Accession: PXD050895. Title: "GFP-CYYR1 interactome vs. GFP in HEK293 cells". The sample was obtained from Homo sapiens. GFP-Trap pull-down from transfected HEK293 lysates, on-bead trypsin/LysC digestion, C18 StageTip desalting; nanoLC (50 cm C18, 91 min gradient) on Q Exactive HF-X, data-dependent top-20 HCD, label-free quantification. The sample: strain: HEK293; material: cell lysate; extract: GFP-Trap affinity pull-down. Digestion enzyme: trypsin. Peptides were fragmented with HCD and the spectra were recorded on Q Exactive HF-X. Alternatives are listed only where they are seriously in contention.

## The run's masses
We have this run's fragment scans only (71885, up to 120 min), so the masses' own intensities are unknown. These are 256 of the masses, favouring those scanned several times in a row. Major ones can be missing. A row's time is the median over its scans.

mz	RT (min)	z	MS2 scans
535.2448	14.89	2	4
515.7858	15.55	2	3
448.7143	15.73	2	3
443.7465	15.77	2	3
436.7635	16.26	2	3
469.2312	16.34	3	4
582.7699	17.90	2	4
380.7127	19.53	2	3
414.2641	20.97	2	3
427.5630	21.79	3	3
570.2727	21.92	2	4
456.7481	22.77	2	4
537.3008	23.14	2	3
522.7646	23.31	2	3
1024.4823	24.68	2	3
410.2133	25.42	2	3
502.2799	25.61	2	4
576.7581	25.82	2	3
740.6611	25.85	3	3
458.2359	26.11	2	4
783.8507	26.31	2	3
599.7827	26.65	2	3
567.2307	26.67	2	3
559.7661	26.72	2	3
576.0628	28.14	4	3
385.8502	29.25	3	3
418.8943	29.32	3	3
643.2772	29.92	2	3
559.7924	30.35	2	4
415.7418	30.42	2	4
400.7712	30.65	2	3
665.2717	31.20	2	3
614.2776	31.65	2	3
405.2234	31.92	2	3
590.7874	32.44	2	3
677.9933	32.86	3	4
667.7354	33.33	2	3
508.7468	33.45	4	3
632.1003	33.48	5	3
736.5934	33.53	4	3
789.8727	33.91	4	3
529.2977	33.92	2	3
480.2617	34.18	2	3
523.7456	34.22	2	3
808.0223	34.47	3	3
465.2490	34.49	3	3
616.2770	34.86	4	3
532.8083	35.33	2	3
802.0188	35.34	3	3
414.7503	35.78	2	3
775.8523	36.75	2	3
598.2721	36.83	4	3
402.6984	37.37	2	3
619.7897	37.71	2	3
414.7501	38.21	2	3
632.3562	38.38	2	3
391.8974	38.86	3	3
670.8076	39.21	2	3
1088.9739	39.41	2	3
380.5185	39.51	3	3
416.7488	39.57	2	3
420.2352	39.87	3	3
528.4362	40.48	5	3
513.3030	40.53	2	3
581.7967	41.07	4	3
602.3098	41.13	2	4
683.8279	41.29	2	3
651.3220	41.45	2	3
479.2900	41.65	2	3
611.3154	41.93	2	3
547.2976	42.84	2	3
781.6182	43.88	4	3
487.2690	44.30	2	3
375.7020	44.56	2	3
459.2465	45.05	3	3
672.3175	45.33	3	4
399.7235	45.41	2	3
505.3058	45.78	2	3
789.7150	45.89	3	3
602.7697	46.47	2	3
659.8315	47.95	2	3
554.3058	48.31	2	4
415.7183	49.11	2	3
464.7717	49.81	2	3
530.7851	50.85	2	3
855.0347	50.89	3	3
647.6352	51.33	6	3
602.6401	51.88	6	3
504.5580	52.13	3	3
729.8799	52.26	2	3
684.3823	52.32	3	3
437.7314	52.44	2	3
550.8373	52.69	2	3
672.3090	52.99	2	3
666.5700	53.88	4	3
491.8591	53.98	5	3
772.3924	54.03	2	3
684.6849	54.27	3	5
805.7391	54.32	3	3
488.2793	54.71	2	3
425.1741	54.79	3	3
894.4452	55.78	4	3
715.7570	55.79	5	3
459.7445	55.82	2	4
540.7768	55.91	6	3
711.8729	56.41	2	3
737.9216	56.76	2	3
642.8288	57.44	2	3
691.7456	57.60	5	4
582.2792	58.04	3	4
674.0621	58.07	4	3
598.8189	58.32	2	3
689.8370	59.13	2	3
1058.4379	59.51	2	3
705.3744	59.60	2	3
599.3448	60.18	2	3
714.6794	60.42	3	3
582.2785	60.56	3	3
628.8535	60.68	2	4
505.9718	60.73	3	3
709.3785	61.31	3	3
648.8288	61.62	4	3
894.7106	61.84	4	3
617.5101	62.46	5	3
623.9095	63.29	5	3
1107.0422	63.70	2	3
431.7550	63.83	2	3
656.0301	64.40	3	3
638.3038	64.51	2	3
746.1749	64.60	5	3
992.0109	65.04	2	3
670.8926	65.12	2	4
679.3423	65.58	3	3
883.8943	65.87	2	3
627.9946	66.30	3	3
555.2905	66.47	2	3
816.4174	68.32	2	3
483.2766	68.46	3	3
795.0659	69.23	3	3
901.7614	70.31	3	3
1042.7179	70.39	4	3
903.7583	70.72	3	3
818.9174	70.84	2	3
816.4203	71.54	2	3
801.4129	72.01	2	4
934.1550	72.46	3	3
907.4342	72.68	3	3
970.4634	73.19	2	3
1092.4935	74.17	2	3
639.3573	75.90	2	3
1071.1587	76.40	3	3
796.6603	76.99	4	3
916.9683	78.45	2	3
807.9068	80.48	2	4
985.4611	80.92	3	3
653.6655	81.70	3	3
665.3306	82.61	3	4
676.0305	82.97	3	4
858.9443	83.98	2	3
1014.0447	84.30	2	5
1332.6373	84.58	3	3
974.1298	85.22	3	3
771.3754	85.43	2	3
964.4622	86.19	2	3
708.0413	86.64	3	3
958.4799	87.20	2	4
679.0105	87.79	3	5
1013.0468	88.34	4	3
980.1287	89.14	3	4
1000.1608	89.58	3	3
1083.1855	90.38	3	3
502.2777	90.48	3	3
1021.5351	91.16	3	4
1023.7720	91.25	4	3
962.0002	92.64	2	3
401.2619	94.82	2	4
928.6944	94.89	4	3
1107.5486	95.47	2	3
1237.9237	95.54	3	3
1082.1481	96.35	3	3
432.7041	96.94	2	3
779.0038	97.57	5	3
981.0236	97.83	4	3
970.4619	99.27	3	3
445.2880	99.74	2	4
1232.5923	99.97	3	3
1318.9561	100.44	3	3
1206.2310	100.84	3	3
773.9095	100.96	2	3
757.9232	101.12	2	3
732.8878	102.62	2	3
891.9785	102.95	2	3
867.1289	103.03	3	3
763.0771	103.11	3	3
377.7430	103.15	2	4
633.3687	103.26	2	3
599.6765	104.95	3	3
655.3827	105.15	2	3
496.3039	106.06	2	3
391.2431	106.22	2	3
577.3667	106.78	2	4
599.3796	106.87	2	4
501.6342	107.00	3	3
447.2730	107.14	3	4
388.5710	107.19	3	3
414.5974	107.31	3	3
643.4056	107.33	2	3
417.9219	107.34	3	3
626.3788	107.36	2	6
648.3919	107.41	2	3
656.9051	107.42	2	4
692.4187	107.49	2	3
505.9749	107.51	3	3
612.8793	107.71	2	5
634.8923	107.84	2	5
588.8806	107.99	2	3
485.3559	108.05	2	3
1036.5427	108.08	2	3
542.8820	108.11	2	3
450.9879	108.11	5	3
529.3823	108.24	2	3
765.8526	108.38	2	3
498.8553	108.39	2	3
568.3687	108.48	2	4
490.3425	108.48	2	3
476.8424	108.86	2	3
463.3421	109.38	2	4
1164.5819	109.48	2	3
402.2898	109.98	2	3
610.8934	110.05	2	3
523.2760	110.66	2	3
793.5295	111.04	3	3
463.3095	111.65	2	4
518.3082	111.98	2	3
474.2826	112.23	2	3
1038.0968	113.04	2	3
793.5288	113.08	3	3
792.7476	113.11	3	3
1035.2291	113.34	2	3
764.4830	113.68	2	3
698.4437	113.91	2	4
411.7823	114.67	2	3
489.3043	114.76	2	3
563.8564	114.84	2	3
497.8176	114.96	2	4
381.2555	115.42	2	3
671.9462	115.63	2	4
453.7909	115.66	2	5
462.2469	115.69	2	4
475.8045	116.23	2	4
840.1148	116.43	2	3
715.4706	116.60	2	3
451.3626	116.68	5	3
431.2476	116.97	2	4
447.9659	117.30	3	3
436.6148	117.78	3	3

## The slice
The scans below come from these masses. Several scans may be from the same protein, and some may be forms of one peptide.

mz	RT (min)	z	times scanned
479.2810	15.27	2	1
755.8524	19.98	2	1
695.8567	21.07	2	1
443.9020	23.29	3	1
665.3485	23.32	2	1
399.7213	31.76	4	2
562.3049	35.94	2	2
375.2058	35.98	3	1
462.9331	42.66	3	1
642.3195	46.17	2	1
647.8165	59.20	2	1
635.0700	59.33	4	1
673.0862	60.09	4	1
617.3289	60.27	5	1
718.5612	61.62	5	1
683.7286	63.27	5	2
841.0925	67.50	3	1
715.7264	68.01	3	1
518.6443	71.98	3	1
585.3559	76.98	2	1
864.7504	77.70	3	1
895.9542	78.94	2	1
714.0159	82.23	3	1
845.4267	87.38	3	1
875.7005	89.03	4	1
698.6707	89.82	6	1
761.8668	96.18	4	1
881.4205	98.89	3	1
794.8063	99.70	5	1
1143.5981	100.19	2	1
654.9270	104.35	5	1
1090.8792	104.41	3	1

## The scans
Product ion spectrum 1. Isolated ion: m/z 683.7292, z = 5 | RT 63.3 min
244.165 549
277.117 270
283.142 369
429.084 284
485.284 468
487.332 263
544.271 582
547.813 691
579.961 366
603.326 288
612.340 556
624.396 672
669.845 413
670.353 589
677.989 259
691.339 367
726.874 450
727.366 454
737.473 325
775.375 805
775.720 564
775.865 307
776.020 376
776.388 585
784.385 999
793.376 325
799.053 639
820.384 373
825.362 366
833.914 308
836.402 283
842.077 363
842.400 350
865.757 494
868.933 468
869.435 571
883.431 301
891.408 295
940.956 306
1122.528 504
Peptide matches:
  VTSQQFEAEAADEKDVVDNDEGNWLHAIKR (confident, 99%)
Protein: Tetratricopeptide repeat protein 33 (TTC33, Q6PID6)
Explained peaks: {"784.39": "y13(2+)", "775.38": "y20(3+)", "547.81": "y9(2+)", "624.40": "y5", "799.05": "y21(3+)", "670.35": "y17(3+)", "544.27": "b5", "612.34": "y10(2+)", "865.76": "y23(3+)", "726.87": "y12(2+)", "669.85": "y11(2+)", "820.38": "b7", "691.34": "b6", "825.36": "b15(2+)", "842.08": "y22(3+)", "737.47": "y6", "833.91": "y14(2+)", "775.87": "y13-NH3(2+)", "940.96": "y16(2+)", "891.41": "b8", "603.33": "y10-H2O(2+)", "277.12": "FE internal", "487.33": "y4"}

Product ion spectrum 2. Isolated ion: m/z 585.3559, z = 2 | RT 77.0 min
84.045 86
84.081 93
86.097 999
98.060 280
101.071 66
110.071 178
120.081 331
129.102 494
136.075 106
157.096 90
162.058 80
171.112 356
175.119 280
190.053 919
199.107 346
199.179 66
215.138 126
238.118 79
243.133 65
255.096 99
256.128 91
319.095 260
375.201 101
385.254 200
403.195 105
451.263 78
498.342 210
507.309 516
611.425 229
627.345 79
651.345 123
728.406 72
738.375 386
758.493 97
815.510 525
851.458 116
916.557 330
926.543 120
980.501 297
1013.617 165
Peptide matches:
  GVPTGFILPIR (confident, 99%)
Protein: C-1-tetrahydrofolate synthase, cytoplasmic (MTHFD1, P11586)
Explained peaks: {"86.10": "immonium L/I", "815.51": "y7", "507.31": "y9(2+)", "129.10": "a2", "171.11": "PT-CO internal", "199.11": "PT internal", "120.08": "immonium F", "916.56": "y8", "175.12": "y1", "611.43": "y5", "498.34": "y4", "385.25": "y3", "1013.62": "y9", "403.20": "PTGF internal", "758.49": "y6", "256.13": "PTG internal", "157.10": "b2", "238.12": "PTG-H2O internal"}

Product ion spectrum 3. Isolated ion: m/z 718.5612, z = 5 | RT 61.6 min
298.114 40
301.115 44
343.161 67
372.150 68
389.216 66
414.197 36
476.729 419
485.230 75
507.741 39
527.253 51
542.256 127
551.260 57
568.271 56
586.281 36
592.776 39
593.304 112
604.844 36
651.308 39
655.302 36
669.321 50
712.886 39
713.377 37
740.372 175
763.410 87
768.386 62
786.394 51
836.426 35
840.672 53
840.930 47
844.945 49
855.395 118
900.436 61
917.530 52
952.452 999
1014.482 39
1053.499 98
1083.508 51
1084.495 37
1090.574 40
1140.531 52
Peptide matches:
  TEGEHSKEVIKPYDWTYTTDYKGTLLGESLK (possible, 60%)
Protein: TIP41-like protein (TIPRL, O75663), if the peptide is right
Explained peaks: {"763.41": "y14(2+)", "900.44": "b15(2+)", "917.53": "y9", "844.95": "y15(2+)", "712.89": "y13(2+)", "604.84": "y11(2+)", "836.43": "y15-NH3(2+)"}
Probably mixed in: IGGDAATTVNNSTPDFGFGGQK [z=3] - b4 343.16, y4 389.22, b5 414.20, b7 586.28, y6 593.30, y7 740.37, y8 855.40, y9 952.45, b11 1014.48, y10 1053.50, y11 1140.53

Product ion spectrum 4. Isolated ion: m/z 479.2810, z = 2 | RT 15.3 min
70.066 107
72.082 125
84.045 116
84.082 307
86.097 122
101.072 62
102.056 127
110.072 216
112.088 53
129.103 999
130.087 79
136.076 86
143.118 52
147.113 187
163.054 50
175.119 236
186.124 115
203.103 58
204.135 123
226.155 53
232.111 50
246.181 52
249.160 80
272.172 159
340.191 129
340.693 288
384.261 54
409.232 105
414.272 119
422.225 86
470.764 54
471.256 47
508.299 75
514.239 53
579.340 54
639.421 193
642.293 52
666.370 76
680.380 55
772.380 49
Peptide matches:
  SCKPKPIGK (confident, 99%)
Protein: C-1-tetrahydrofolate synthase, cytoplasmic (MTHFD1, P11586)
Explained peaks: {"129.10": "y1-H2O", "84.08": "immonium K-NH3", "639.42": "y6", "147.11": "y1", "204.14": "y2", "86.10": "immonium L/I", "414.27": "y4", "186.12": "y2-H2O", "70.07": "immonium P", "130.09": "y1-NH3", "384.26": "y7(2+)", "163.05": "a2"}
Probably mixed in: NRNEQESAVHPR [z=3] - y1 175.12, y2 272.17, y3 409.23, y4 508.30, b4 514.24, y5 579.34, b5 642.29, y6 666.37

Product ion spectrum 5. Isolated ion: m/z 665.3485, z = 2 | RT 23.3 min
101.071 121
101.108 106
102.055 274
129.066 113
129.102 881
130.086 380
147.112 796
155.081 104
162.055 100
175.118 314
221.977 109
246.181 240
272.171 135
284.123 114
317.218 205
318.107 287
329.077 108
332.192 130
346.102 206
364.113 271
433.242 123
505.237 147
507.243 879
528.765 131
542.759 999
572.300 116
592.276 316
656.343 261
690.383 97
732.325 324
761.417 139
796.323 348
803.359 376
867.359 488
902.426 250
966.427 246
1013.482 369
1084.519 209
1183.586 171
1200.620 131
Peptide matches:
  LSREHGAFDAVK (probable, 90%)
Protein: C-1-tetrahydrofolate synthase, cytoplasmic (MTHFD1, P11586)
Explained peaks: {"542.76": "b10(2+)", "129.10": "y1-H2O", "507.24": "b9(2+)", "147.11": "y1", "130.09": "y1-NH3", "1013.48": "b9", "102.06": "immonium E", "656.34": "precursor-H2O(2+)", "246.18": "y2", "1084.52": "b10", "317.22": "y3", "1183.59": "b11", "101.07": "GA-CO internal", "129.07": "GA internal", "101.11": "immonium K"}
Probably mixed in: KGPGEVAGTVTGQK [z=2] - y3 332.19, y4 433.24, y8 761.42, y13 1200.62

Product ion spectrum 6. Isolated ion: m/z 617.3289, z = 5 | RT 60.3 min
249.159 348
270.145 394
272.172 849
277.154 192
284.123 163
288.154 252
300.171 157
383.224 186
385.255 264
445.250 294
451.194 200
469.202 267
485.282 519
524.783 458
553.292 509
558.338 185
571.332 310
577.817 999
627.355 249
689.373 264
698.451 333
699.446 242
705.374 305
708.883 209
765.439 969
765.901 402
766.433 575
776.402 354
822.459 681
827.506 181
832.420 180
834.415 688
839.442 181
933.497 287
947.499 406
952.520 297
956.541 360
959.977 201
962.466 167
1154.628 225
Peptide matches:
  GEWIKPGAIVIDCGINYVPDDKKPNGRK (probable, 90%)
Protein: C-1-tetrahydrofolate synthase, cytoplasmic (MTHFD1, P11586)
Explained peaks: {"577.82": "y10(2+)", "765.90": "y13(2+)", "571.33": "y5", "952.52": "b9", "627.36": "y11(2+)", "1154.63": "y10", "708.88": "y12(2+)", "959.98": "y17(2+)", "839.44": "b8"}

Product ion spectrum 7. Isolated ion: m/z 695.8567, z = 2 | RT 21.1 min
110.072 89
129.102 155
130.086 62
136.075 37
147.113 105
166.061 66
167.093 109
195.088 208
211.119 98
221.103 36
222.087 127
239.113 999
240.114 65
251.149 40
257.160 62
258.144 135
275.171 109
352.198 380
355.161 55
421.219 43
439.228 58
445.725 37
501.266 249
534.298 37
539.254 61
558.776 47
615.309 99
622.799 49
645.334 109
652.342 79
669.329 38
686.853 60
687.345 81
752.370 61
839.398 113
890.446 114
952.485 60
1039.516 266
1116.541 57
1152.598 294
Peptide matches:
  THLSLSHNPEQK (confident, 99%)
Protein: C-1-tetrahydrofolate synthase, cytoplasmic (MTHFD1, P11586)
Explained peaks: {"239.11": "b2", "352.20": "b3", "1152.60": "y10", "1039.52": "y9", "501.27": "y4", "129.10": "y1-H2O", "258.14": "y2-NH3", "890.45": "b8", "839.40": "y7", "275.17": "y2", "645.33": "y11(2+)", "147.11": "y1", "615.31": "y5", "211.12": "a2", "110.07": "immonium H", "687.35": "precursor-NH3(2+)", "257.16": "y2-H2O", "130.09": "y1-NH3", "752.37": "y6", "952.49": "y8", "686.85": "precursor-H2O(2+)", "439.23": "b4", "1116.54": "b10", "355.16": "PEQ internal", "622.80": "b11(2+)", "558.78": "b10(2+)", "421.22": "b4-H2O", "251.15": "HL internal", "534.30": "b5-H2O", "445.73": "b8(2+)", "221.10": "b2-H2O"}

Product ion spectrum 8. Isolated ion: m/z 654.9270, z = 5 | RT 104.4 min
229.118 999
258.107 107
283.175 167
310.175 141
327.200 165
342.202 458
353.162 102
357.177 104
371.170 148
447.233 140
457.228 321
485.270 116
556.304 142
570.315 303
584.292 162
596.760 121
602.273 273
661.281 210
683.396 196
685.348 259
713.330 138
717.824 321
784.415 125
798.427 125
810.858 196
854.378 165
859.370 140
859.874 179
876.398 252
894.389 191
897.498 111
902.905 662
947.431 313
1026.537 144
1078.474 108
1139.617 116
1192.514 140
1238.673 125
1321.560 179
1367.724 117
Peptide matches:
  DLLDLLVEAKQEVPSWLENMAYEHHYK (confident, 99%)
Protein: ATP-dependent RNA helicase DDX3X (DDX3X, O00571) (or a close relative)
Explained peaks: {"229.12": "b2", "902.91": "y14(2+)", "342.20": "b3", "457.23": "b4", "717.82": "y11(2+)", "947.43": "y7", "570.32": "b5", "602.27": "y14(3+)", "876.40": "y6", "661.28": "y10(2+)", "683.40": "b6", "810.86": "y12(2+)", "894.39": "y14-NH3(2+)", "1321.56": "y10", "854.38": "y13(2+)", "584.29": "y4", "371.17": "PSW internal", "310.18": "y2", "859.37": "y6-NH3", "447.23": "y3", "1192.51": "y9", "713.33": "y5", "596.76": "y9(2+)", "1367.72": "b12", "485.27": "KQEV internal", "1078.47": "y8", "258.11": "QE internal", "357.18": "QEV internal", "353.16": "PSW-H2O internal"}

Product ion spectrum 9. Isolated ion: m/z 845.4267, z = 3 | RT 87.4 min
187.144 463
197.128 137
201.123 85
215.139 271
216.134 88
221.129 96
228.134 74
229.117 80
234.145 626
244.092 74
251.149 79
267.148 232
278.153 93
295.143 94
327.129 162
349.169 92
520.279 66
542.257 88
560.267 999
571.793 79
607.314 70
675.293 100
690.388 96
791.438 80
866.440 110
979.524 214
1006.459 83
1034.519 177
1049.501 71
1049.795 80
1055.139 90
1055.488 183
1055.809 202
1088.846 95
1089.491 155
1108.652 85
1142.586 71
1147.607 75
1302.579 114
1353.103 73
Peptide matches:
  AATTGHVIDIYACALDQTGLLEMK (probable, 90%)
Protein: Protein transport protein Sec23A (SEC23A, Q15436)
Explained peaks: {"979.52": "b10", "1034.52": "y9", "866.44": "b9", "690.39": "y6", "278.15": "y2", "216.13": "a3", "791.44": "y7", "571.79": "b11(2+)", "1147.61": "y10", "1142.59": "b11", "607.31": "b12(2+)", "520.28": "y4"}

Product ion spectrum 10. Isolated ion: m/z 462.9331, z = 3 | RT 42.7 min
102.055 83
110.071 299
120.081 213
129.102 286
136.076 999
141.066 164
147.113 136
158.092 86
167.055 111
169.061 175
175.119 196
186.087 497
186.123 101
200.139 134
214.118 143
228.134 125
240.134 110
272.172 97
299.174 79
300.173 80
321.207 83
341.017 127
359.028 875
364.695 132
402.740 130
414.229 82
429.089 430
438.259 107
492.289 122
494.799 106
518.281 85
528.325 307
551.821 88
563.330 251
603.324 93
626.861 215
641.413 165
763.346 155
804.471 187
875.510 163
Peptide matches:
  ANVNLAYLGAKPR (confident, 99%)
Protein: RNA-binding protein 38 (RBM38, Q9H0Z9) (or a close relative)
Explained peaks: {"136.08": "immonium Y", "186.09": "b2", "528.33": "y5", "175.12": "y1", "804.47": "y7", "169.06": "b2-NH3", "641.41": "y6", "875.51": "y8", "214.12": "NV internal", "200.14": "AK internal", "402.74": "y7(2+)", "228.13": "NL internal", "438.26": "y8(2+)", "494.80": "y9(2+)", "186.12": "NV-CO internal", "272.17": "y2", "551.82": "y10(2+)", "158.09": "a2", "321.21": "y6(2+)", "299.17": "NLA internal"}

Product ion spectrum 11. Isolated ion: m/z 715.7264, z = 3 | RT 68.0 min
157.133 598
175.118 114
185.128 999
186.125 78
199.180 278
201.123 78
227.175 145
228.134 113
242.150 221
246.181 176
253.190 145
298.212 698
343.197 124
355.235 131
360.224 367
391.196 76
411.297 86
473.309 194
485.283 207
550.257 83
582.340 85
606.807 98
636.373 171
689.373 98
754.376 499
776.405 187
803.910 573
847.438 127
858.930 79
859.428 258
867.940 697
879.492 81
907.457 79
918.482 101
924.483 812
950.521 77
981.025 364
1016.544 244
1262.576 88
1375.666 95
Peptide matches:
  LAILQVGNRDDSNLYINVK (confident, 99%)
Protein: C-1-tetrahydrofolate synthase, cytoplasmic (MTHFD1, P11586)
Explained peaks: {"185.13": "b2", "924.48": "y16(2+)", "298.21": "b3", "867.94": "y15(2+)", "157.13": "a2", "803.91": "y14(2+)", "754.38": "y13(2+)", "360.22": "y3", "981.03": "y17(2+)", "199.18": "IL-CO internal", "859.43": "y15-NH3(2+)", "1016.54": "y18(2+)", "242.15": "LQ internal", "473.31": "y4", "246.18": "y2", "636.37": "y5", "227.18": "IL internal", "355.24": "ILQ internal", "343.20": "y3-NH3", "228.13": "QV internal", "411.30": "b4", "858.93": "y15-H2O(2+)", "950.52": "y8", "391.20": "NLY internal"}

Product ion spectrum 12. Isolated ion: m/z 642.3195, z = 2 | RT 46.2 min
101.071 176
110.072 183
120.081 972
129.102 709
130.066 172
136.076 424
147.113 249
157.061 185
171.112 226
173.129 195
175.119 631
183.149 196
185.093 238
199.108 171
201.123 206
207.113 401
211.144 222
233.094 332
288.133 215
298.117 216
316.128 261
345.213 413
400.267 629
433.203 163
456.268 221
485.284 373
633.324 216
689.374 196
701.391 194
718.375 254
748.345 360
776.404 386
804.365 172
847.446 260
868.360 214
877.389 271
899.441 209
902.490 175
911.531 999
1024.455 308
Peptide matches:
  SFM(+15.99)ALSQDIQK (probable, 90%)
Protein: Caprin-1 (CAPRIN1, Q14444)
Explained peaks: {"120.08": "immonium F", "129.10": "y1-H2O", "207.11": "a2", "718.38": "y6", "147.11": "y1", "633.32": "precursor-H2O(2+)", "101.07": "immonium Q", "902.49": "y8"}
Probably mixed in: EMFEDTVEER [z=2] - y1 175.12, y3 433.20, y6 748.35, y7 877.39, y8 1024.46

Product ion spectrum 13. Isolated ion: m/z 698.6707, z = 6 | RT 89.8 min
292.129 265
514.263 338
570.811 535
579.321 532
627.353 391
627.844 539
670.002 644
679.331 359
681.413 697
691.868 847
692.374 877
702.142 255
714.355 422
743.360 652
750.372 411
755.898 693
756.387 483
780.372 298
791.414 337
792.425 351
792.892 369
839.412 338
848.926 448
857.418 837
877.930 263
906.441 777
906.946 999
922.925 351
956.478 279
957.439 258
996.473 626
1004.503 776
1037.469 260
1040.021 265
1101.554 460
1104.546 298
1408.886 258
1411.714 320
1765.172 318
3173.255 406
Peptide matches:
  SGYQDMPEYENFRHLLQAPVDDAQEILHSRFPMPR (probable, 90%)
Protein: Protein transport protein Sec23A (SEC23A, Q15436)
Explained peaks: {"906.95": "y15(2+) isotope", "692.37": "y11(2+) isotope", "691.87": "y11(2+)", "906.44": "y15(2+)", "1004.50": "y17(2+)", "755.90": "y12(2+)", "670.00": "y17(3+)", "570.81": "y9(2+)", "848.93": "y14(2+)", "627.35": "y10(2+)", "514.26": "y8(2+)", "791.41": "y13(2+)", "1040.02": "y18(2+)"}

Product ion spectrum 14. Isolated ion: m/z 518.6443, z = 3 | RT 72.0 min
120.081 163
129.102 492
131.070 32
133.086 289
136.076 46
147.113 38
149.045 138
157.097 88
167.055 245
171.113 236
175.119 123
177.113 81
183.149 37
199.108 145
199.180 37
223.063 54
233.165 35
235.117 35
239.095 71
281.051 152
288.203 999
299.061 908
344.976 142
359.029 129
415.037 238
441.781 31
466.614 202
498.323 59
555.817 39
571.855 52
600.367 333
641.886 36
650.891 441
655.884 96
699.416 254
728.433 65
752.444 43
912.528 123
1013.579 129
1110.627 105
Against scan 2, this peptide measures about 384.21 Da heavier. The peaks in common include that scan's b2 and y1. Shifted by that mass, divided by the ion's charge: that scan's y9(2+) to 699.42 (y12(2+) here).
Peptide matches:
  GVPTGFILPIRDIR (confident, 99%)
Protein: C-1-tetrahydrofolate synthase, cytoplasmic (MTHFD1, P11586)
Explained peaks: {"288.20": "y2", "129.10": "a2", "650.89": "y11(2+)", "600.37": "y10(2+)", "699.42": "y12(2+)", "171.11": "PT-CO internal", "466.61": "y12(3+)", "120.08": "immonium F", "199.11": "PT internal", "175.12": "y1", "157.10": "b2", "498.32": "y8(2+)", "571.86": "y9(2+)", "752.44": "y6-NH3", "641.89": "y11-H2O(2+)", "441.78": "y7(2+)"}

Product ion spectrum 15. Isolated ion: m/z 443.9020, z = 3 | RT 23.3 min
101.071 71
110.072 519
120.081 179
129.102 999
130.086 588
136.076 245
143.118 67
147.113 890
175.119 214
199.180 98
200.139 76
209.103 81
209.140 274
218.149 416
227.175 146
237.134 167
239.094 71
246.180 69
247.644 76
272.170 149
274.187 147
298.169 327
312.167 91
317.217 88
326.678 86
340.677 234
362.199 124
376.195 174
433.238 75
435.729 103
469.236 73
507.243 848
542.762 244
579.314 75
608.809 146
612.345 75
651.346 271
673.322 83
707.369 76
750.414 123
Same neutral mass as scan 5, in a different charge state and at about the same time. Shared peaks include that scan's b9(2+), b10(2+), y1, y2 and y3.
Peptide matches:
  LSREHGAFDAVK (confident, 99%)
Protein: C-1-tetrahydrofolate synthase, cytoplasmic (MTHFD1, P11586)
Explained peaks: {"129.10": "y1-H2O", "147.11": "y1", "507.24": "b9(2+)", "130.09": "y1-NH3", "110.07": "immonium H", "542.76": "b10(2+)", "340.68": "b6(2+)", "120.08": "immonium F", "376.20": "b7(2+)", "608.81": "y11(2+)", "312.17": "b5(2+)", "317.22": "y3", "707.37": "y7", "579.31": "y5", "469.24": "b4-NH3", "246.18": "y2"}

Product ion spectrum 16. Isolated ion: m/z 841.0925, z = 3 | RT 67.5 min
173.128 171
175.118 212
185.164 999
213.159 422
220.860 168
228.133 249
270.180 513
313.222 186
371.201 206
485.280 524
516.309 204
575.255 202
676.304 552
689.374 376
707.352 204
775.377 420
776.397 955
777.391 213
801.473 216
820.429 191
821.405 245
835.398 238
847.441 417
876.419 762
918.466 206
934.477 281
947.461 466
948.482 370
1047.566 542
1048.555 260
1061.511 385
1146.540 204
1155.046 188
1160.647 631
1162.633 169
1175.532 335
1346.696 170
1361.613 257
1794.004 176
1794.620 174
Peptide matches:
  IVGAPMHDLLLWNNATVTTCHSK (confident, 99%)
Protein: C-1-tetrahydrofolate synthase, cytoplasmic (MTHFD1, P11586)
Explained peaks: {"185.16": "a2", "876.42": "y8", "1160.65": "b11", "676.30": "y6", "1047.57": "b10", "270.18": "b3", "947.46": "y9", "213.16": "b2", "775.38": "y7", "1061.51": "y10", "1175.53": "y11", "934.48": "b9", "1361.61": "y12", "228.13": "VGA internal", "821.41": "b8", "371.20": "y3", "1146.54": "y21-NH3(2+)", "707.35": "PMHDLL internal", "575.26": "y5", "1155.05": "y21(2+)"}

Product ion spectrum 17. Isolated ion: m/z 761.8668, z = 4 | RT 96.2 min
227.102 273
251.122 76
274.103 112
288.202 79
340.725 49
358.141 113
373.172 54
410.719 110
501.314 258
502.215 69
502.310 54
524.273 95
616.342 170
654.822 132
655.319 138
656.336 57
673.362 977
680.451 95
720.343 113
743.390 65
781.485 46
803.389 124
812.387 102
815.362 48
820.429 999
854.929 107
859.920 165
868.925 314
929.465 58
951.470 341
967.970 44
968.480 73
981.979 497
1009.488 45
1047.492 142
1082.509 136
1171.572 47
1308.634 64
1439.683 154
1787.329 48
Peptide matches:
  SADVEKLADELHMPSLPEMMFGDNVLR (confident, 99%)
Protein: TIP41-like protein (TIPRL, O75663)
Explained peaks: {"820.43": "y7", "673.36": "y6", "981.98": "b18(2+)", "951.47": "y8", "868.93": "b16(2+)", "227.10": "PE internal", "501.31": "y4", "616.34": "y5", "859.92": "b16-H2O(2+)", "1439.68": "b13", "1047.49": "b19(2+)", "655.32": "b12(2+) isotope", "1082.51": "y9", "654.82": "b12(2+)", "803.39": "y14(2+)", "720.34": "b13(2+)", "358.14": "PEM internal", "274.10": "b3", "410.72": "y7(2+)", "812.39": "b15(2+)", "524.27": "PSLPE internal", "288.20": "y2", "502.22": "b5", "743.39": "b7", "1308.63": "b12", "929.47": "b9", "656.34": "y6-NH3", "373.17": "b4", "1171.57": "b11"}

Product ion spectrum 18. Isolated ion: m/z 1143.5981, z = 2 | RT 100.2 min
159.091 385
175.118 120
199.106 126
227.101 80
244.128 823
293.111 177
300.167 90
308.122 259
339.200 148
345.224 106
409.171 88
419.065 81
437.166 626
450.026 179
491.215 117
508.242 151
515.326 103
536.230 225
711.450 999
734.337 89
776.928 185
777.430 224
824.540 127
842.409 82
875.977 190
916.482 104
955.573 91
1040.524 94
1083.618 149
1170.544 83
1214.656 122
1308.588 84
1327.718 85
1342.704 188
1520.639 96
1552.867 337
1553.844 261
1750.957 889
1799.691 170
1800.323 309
Peptide matches:
  SGYEVPTPIQMQMIPVGLLGR (confident, 99%)
Protein: Probable ATP-dependent RNA helicase DDX59 (DDX59, Q5T1V6)
Explained peaks: {"711.45": "y7", "1750.96": "y16", "437.17": "b4", "1552.87": "y14", "308.12": "b3", "536.23": "b5", "777.43": "y14(2+) isotope", "875.98": "y16(2+)", "776.93": "y14(2+)", "293.11": "YE internal", "508.24": "a5", "1083.62": "y10", "339.20": "PIQ internal", "824.54": "y8", "199.11": "PT internal", "1214.66": "y11", "175.12": "y1", "345.22": "y3", "515.33": "y5", "955.57": "y9", "734.34": "b7", "409.17": "a4"}

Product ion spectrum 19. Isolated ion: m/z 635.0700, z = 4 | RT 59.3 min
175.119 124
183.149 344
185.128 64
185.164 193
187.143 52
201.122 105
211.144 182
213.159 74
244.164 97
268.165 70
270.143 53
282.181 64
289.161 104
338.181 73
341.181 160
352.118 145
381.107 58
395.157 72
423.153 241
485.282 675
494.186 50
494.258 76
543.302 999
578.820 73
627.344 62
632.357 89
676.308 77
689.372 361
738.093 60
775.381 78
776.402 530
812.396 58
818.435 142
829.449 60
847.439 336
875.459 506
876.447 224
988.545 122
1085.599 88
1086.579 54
Compared with scan 16, the neutral mass is about 16.00 Da heavier. The peaks in common include scan 16's b2, y6 and y7.
Peptide matches:
  IVGAPM(+15.99)HDLLLWNNATVTTCHSK (possible, 60%)
Protein: C-1-tetrahydrofolate synthase, cytoplasmic (MTHFD1, P11586), if the peptide is right
Explained peaks: {"185.16": "a2", "775.38": "y7", "676.31": "y6", "213.16": "b2"}

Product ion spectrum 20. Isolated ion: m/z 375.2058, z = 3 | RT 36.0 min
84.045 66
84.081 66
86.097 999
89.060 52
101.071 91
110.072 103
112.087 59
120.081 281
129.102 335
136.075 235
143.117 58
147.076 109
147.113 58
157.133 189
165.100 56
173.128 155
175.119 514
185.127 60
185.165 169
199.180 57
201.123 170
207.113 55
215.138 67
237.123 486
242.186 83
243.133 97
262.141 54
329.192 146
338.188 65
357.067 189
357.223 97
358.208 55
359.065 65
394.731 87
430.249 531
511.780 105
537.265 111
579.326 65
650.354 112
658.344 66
Peptide matches:
  GCHLLVATPGR (probable, 90%)
Protein: ATP-dependent RNA helicase DDX3X (DDX3X, O00571) (or a close relative)
Explained peaks: {"86.10": "immonium L/I", "430.25": "y4", "175.12": "y1", "329.19": "y3", "110.07": "immonium H", "357.22": "y7(2+)", "112.09": "immonium R-NH3", "165.10": "y3(2+)", "207.11": "y4-NH3(2+)"}

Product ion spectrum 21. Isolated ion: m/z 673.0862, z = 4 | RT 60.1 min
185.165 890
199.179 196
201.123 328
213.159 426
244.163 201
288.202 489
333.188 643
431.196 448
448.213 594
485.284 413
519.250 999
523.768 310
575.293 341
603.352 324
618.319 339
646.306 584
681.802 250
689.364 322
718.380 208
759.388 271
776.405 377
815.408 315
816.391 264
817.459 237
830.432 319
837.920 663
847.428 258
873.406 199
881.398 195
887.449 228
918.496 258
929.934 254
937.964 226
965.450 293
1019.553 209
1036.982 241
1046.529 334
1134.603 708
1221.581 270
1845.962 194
Peptide matches:
  LLRGYDQSAYDGKDYIALNEDLR selected as M+1 (probable, 90%)
Protein: HLA class I histocompatibility antigen, C alpha chain (HLA-C, P10321)
Explained peaks: {"646.31": "y5", "288.20": "y2", "575.29": "b10-H2O(2+)", "603.35": "b5", "830.43": "y7", "965.45": "b17(2+)", "759.39": "y6", "1221.58": "y10", "929.93": "b16(2+)", "718.38": "b6", "873.41": "b15(2+)", "199.18": "a2"}

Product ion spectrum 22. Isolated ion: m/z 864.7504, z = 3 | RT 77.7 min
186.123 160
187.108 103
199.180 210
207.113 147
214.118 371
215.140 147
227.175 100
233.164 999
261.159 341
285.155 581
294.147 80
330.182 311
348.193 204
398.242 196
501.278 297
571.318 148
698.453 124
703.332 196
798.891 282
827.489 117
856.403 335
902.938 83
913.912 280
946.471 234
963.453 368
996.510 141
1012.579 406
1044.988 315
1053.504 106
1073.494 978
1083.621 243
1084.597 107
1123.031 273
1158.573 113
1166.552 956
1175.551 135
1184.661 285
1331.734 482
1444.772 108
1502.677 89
Peptide matches:
  FISVGYVDDTQFVRFDSDAASPR (probable, 90%)
Protein: HLA class I histocompatibility antigen, C alpha chain (HLA-C, P10321) (or a close relative)
Explained peaks: {"233.16": "a2", "1073.49": "y19(2+)", "1166.55": "y21(2+)", "963.45": "y17(2+)", "261.16": "b2", "856.40": "y15(2+)", "1044.99": "y18(2+)", "330.18": "b3-H2O", "501.28": "y5", "798.89": "y14(2+)", "913.91": "y16(2+)", "1123.03": "y20(2+)", "348.19": "b3", "703.33": "y7", "207.11": "y4-NH3(2+)", "187.11": "SV internal"}
Probably mixed in: NVAIFTAGQESPIILR [z=2] - b2 214.12, b3 285.16, b4 398.24, y6 698.45, y9 1012.58, y10 1083.62, y11 1184.66, y12 1331.73

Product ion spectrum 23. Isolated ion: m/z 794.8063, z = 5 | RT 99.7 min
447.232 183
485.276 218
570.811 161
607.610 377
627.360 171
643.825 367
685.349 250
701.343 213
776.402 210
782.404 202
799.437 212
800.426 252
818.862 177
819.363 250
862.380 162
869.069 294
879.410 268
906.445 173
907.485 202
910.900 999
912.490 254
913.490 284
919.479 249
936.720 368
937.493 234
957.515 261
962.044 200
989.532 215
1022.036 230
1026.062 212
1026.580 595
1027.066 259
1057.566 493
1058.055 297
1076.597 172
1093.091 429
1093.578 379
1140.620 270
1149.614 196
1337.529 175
Peptide matches:
  NINITKDLLDLLVEAKQEVPSWLENM(+15.99)AYEHHYK (probable, 90%)
Protein: ATP-dependent RNA helicase DDX3X (DDX3X, O00571)
Explained peaks: {"910.90": "y14(2+)", "607.61": "y14(3+)", "1140.62": "b10", "819.36": "y12(2+) isotope", "799.44": "b7", "1026.06": "b18(2+)", "782.40": "b7-NH3", "447.23": "y3", "818.86": "y12(2+)", "906.45": "y22(3+)", "627.36": "b11(2+)", "862.38": "y13(2+)", "570.81": "b10(2+)"}

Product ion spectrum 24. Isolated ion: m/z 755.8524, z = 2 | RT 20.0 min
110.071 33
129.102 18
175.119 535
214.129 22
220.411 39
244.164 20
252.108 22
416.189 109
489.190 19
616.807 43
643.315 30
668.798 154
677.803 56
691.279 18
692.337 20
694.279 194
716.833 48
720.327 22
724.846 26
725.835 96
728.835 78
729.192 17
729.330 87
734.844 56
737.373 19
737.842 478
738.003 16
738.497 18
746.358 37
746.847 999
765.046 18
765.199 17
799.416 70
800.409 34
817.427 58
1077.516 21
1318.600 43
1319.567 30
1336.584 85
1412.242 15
Peptide matches:
  GRSDYDGIGSRGDR (probable, 90%)
Protein: ATP-dependent RNA helicase DDX3X (DDX3X, O00571)
Explained peaks: {"746.85": "precursor-H2O(2+)", "175.12": "y1", "694.28": "b6", "668.80": "b13(2+)", "416.19": "b4", "1336.58": "b13", "799.42": "y8-H2O", "817.43": "y8", "1319.57": "b13-NH3", "214.13": "b2", "1077.52": "y10-H2O"}

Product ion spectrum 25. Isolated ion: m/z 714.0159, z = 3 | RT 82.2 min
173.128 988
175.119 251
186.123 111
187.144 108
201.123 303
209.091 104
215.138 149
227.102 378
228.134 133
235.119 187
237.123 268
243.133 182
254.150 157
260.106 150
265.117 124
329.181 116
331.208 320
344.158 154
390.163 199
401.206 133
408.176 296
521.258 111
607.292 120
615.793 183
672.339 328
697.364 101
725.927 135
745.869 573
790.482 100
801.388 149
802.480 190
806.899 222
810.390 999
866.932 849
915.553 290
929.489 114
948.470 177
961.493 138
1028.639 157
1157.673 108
Peptide matches:
  (+42.01)-TTYLEFIQQNEERDGVR (confident, 99%)
Protein: Protein transport protein Sec23A (SEC23A, Q15436)
Explained peaks: {"810.39": "y13(2+)", "866.93": "y14(2+)", "745.87": "y12(2+)", "227.10": "b2-H2O", "672.34": "y11(2+)", "331.21": "y3", "408.18": "b3", "237.12": "TY-CO internal", "175.12": "y1", "390.16": "b3-H2O", "615.79": "y10(2+)", "243.13": "LE internal", "948.47": "y15(2+)", "215.14": "LE-CO internal", "801.39": "y13-H2O(2+)", "265.12": "TY internal", "521.26": "b4"}

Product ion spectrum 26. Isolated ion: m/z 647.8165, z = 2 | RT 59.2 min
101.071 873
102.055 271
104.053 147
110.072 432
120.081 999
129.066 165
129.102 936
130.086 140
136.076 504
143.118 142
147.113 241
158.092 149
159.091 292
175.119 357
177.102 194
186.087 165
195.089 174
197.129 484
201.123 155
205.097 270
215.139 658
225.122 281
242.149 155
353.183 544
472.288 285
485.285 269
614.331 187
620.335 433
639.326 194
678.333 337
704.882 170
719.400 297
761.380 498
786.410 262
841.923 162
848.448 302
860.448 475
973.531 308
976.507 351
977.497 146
Peptide matches:
  QGFGNLPICM(+15.99)AK (probable, 90%)
Protein: C-1-tetrahydrofolate synthase, cytoplasmic (MTHFD1, P11586) (or a close relative)
Explained peaks: {"120.08": "immonium F", "129.10": "y1-H2O", "101.07": "a1", "678.33": "y6", "147.11": "y1", "614.33": "y6-CH4SO", "186.09": "b2", "201.12": "y2-NH3", "158.09": "a2", "104.05": "immonium M", "130.09": "y1-NH3"}
Probably mixed in: FGLGAEVGISTSR [z=2] - y1 175.12, b2 205.10, y6 620.34, y7 719.40, y8 848.45, y10 976.51

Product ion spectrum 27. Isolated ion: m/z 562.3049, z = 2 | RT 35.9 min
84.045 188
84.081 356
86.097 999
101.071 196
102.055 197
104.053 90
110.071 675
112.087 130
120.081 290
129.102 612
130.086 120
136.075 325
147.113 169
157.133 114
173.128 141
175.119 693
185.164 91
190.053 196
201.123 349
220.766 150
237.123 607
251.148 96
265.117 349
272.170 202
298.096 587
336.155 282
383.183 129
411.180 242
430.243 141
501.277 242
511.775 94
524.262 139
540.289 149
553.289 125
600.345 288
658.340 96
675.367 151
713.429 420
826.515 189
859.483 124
Peptide matches:
  GCHLLVATPGR (confident, 99%)
Protein: ATP-dependent RNA helicase DDX3X (DDX3X, O00571) (or a close relative)
Explained peaks: {"86.10": "immonium L/I", "175.12": "y1", "110.07": "immonium H", "298.10": "b3", "713.43": "y7", "600.35": "y6", "411.18": "b4", "501.28": "y5", "826.52": "y8", "430.24": "y4", "524.26": "b5", "112.09": "immonium R-NH3", "383.18": "a4", "251.15": "HL internal"}

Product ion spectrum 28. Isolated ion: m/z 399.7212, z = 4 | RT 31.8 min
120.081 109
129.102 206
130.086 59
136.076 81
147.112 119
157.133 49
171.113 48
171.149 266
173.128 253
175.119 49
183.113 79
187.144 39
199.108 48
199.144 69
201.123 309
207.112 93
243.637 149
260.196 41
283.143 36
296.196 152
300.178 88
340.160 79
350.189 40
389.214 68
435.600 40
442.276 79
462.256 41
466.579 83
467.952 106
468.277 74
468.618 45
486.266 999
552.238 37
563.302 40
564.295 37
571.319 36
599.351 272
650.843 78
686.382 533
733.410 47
Peptide matches:
  VVPTTDHIDTEKLK (probable, 90%)
Protein: TIP41-like protein (TIPRL, O75663)
Explained peaks: {"171.15": "a2", "129.10": "y1-H2O", "296.20": "b3", "147.11": "y1", "466.58": "y12(3+)", "650.84": "y11(2+)", "199.14": "b2", "130.09": "y1-NH3", "733.41": "y6", "260.20": "y2", "350.19": "y12(4+)"}

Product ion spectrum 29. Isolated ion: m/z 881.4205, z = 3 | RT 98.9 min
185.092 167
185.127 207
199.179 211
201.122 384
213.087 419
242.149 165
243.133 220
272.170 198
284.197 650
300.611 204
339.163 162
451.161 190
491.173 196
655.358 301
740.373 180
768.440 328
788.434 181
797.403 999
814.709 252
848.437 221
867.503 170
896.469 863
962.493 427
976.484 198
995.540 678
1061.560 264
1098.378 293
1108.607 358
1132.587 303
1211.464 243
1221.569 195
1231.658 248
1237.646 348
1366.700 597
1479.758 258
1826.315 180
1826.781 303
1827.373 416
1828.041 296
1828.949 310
Peptide matches:
  SIPDYDFESDEIVAVCAAIAEKEK (probable, 90%)
Protein: Tetratricopeptide repeat protein 33 (TTC33, Q6PID6)
Explained peaks: {"962.49": "y9", "201.12": "b2", "1132.59": "y11", "1061.56": "y10", "814.71": "y22(3+)", "1231.66": "y12", "976.48": "y18(2+)", "1221.57": "y22(2+)"}

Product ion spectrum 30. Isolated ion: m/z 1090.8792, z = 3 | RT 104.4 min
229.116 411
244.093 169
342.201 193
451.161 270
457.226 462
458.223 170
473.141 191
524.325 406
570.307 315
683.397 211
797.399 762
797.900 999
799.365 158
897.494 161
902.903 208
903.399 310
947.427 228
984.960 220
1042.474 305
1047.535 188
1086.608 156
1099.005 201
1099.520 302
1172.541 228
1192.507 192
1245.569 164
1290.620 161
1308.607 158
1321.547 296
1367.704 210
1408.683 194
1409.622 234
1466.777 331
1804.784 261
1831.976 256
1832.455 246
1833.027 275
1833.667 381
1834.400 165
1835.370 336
The same neutral mass as scan 8, at another charge and at about the same time. Recurring here: that scan's b3, b4, b5, b6, y7, y9, y10 and y14(2+).
Peptide matches:
  DLLDLLVEAKQEVPSWLENMAYEHHYK (probable, 90%)
Protein: ATP-dependent RNA helicase DDX3X (DDX3X, O00571) (or a close relative)
Explained peaks: {"457.23": "b4", "229.12": "b2", "1466.78": "b13", "570.31": "b5", "903.40": "y14(2+) isotope", "1321.55": "y10", "1804.78": "y14", "947.43": "y7", "683.40": "b6", "902.90": "y14(2+)", "342.20": "b3", "1192.51": "y9"}

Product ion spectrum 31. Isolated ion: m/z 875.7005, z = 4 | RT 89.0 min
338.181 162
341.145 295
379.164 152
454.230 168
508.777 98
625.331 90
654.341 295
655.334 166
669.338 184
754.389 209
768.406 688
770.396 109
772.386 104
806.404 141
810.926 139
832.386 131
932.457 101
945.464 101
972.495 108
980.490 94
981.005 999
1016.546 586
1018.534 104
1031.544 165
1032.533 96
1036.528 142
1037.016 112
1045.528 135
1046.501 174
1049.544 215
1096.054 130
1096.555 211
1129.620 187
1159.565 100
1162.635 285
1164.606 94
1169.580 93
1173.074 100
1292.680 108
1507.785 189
Peptide matches:
  ISSLMHVPPSLFTEPNEISQYLPIKEAVCEK (probable, 90%)
Protein: TIP41-like protein (TIPRL, O75663)
Explained peaks: {"981.01": "y17(2+)", "768.41": "b7", "1016.55": "y9", "654.34": "y17(3+)", "341.15": "EPN internal", "1162.64": "b11", "1049.54": "b10", "1096.56": "y19(2+) isotope", "754.39": "y13(2+)", "1507.79": "y13", "1129.62": "y10", "669.34": "b6", "454.23": "PNEI internal", "1031.54": "b10-H2O", "379.16": "y3", "1036.53": "y18-H2O(2+)", "806.40": "y7", "810.93": "y14(2+)", "1045.53": "y18(2+)", "1096.05": "y19(2+)", "1037.02": "y18-NH3(2+)", "770.40": "b14(2+)", "972.50": "y17-NH3(2+)", "1292.68": "y11", "508.78": "y9(2+)", "1169.58": "y20(2+)"}

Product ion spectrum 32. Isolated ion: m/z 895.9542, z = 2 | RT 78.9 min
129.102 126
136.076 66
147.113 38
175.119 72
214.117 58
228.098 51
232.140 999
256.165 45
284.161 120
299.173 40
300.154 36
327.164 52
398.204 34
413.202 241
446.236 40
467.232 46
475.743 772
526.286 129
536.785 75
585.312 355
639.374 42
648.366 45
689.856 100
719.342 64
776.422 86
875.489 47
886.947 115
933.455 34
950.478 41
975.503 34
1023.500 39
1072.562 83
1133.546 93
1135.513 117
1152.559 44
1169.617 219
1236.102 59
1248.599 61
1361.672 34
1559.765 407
Peptide matches:
  (+42.01)-AGLELLSDQGYRVDGR (confident, 99%)
Protein: Exosome complex component RRP41 (EXOSC4, Q9NPD3)
Explained peaks: {"232.14": "y2", "475.74": "y8(2+)", "1559.77": "b14", "585.31": "y5-NH3", "413.20": "b4", "526.29": "b5", "284.16": "b3", "1135.51": "y10-NH3", "886.95": "precursor-H2O(2+)", "689.86": "y12(2+)", "175.12": "y1", "136.08": "immonium Y", "1248.60": "y11-NH3", "467.23": "y8-NH3(2+)", "256.17": "a3", "639.37": "b6", "950.48": "y8", "446.24": "y4", "300.15": "GLE internal", "1361.67": "y12-NH3", "933.46": "y8-NH3"}

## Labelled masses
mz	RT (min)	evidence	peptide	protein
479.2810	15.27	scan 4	SCKPKPIGK	MTHFD1
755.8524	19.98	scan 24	GRSDYDGIGSRGDR	DDX3X
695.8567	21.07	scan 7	THLSLSHNPEQK	MTHFD1
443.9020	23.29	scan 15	LSREHGAFDAVK	MTHFD1
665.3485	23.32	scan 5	LSREHGAFDAVK	MTHFD1
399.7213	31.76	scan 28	VVPTTDHIDTEKLK	TIPRL
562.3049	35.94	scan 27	GCHLLVATPGR	DDX3X (or a close relative)
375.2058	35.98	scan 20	GCHLLVATPGR	DDX3X (or a close relative)
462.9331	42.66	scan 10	ANVNLAYLGAKPR	RBM38 (or a close relative)
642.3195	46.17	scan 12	SFM(+15.99)ALSQDIQK	CAPRIN1
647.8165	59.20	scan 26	QGFGNLPICM(+15.99)AK	MTHFD1 (or a close relative)
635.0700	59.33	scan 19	IVGAPM(+15.99)HDLLLWNNATVTTCHSK (uncertain)	MTHFD1, if the peptide is right
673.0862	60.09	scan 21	LLRGYDQSAYDGKDYIALNEDLR selected as M+1	HLA-C
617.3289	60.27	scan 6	GEWIKPGAIVIDCGINYVPDDKKPNGRK	MTHFD1
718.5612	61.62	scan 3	TEGEHSKEVIKPYDWTYTTDYKGTLLGESLK (uncertain)	TIPRL, if the peptide is right
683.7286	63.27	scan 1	VTSQQFEAEAADEKDVVDNDEGNWLHAIKR	TTC33
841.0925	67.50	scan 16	IVGAPMHDLLLWNNATVTTCHSK	MTHFD1
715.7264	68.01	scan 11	LAILQVGNRDDSNLYINVK	MTHFD1
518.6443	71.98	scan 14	GVPTGFILPIRDIR	MTHFD1
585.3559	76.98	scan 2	GVPTGFILPIR	MTHFD1
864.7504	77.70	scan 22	FISVGYVDDTQFVRFDSDAASPR	HLA-C (or a close relative)
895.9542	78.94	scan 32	(+42.01)-AGLELLSDQGYRVDGR	EXOSC4
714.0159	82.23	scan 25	(+42.01)-TTYLEFIQQNEERDGVR	SEC23A
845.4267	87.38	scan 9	AATTGHVIDIYACALDQTGLLEMK	SEC23A
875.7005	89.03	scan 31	ISSLMHVPPSLFTEPNEISQYLPIKEAVCEK	TIPRL
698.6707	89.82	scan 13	SGYQDMPEYENFRHLLQAPVDDAQEILHSRFPMPR	SEC23A
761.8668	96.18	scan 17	SADVEKLADELHMPSLPEMMFGDNVLR	TIPRL
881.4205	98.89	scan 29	SIPDYDFESDEIVAVCAAIAEKEK	TTC33
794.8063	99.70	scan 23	NINITKDLLDLLVEAKQEVPSWLENM(+15.99)AYEHHYK	DDX3X
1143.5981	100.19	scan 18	SGYEVPTPIQMQMIPVGLLGR	DDX59
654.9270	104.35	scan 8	DLLDLLVEAKQEVPSWLENMAYEHHYK	DDX3X (or a close relative)
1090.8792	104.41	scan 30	DLLDLLVEAKQEVPSWLENMAYEHHYK	DDX3X (or a close relative)

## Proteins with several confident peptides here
- Scans 1 and 29: 2 peptides of Tetratricopeptide repeat protein 33 (TTC33, Q6PID6). These scans cover residues 17-46 and 200-223 of its 262 residues.
- Scans 2, 4, 5, 6, 7, 11, 14, 15, 16 and 26: 9 peptides of C-1-tetrahydrofolate synthase, cytoplasmic (MTHFD1, P11586). These scans cover residues 38-56, 176-198, 224-251, 325-333, 773-784 and 855-892 of its 935 residues. 1 of the peptides could also come from a close relative. Scan 19 may belong here too.
- Scans 8, 20, 23, 24, 27 and 30: 4 peptides of ATP-dependent RNA helicase DDX3X (DDX3X, O00571). These scans cover residues 100-113, 316-326 and 549-581 of its 662 residues. 2 of the peptides could also come from a close relative.
- Scans 9, 13 and 25: 3 peptides of Protein transport protein Sec23A (SEC23A, Q15436). These scans cover residues 2-18, 338-361 and 670-704 of its 765 residues.
- Scans 17, 28 and 31: 3 peptides of TIP41-like protein (TIPRL, O75663). These scans cover residues 30-56, 129-142 and 221-251 of its 272 residues. Scan 3 may belong here too.
- Scans 21 and 22: 2 peptides of HLA class I histocompatibility antigen, C alpha chain (HLA-C, P10321). These scans cover residues 46-68 and 133-155 of its 366 residues. 1 of the peptides could also come from a close relative.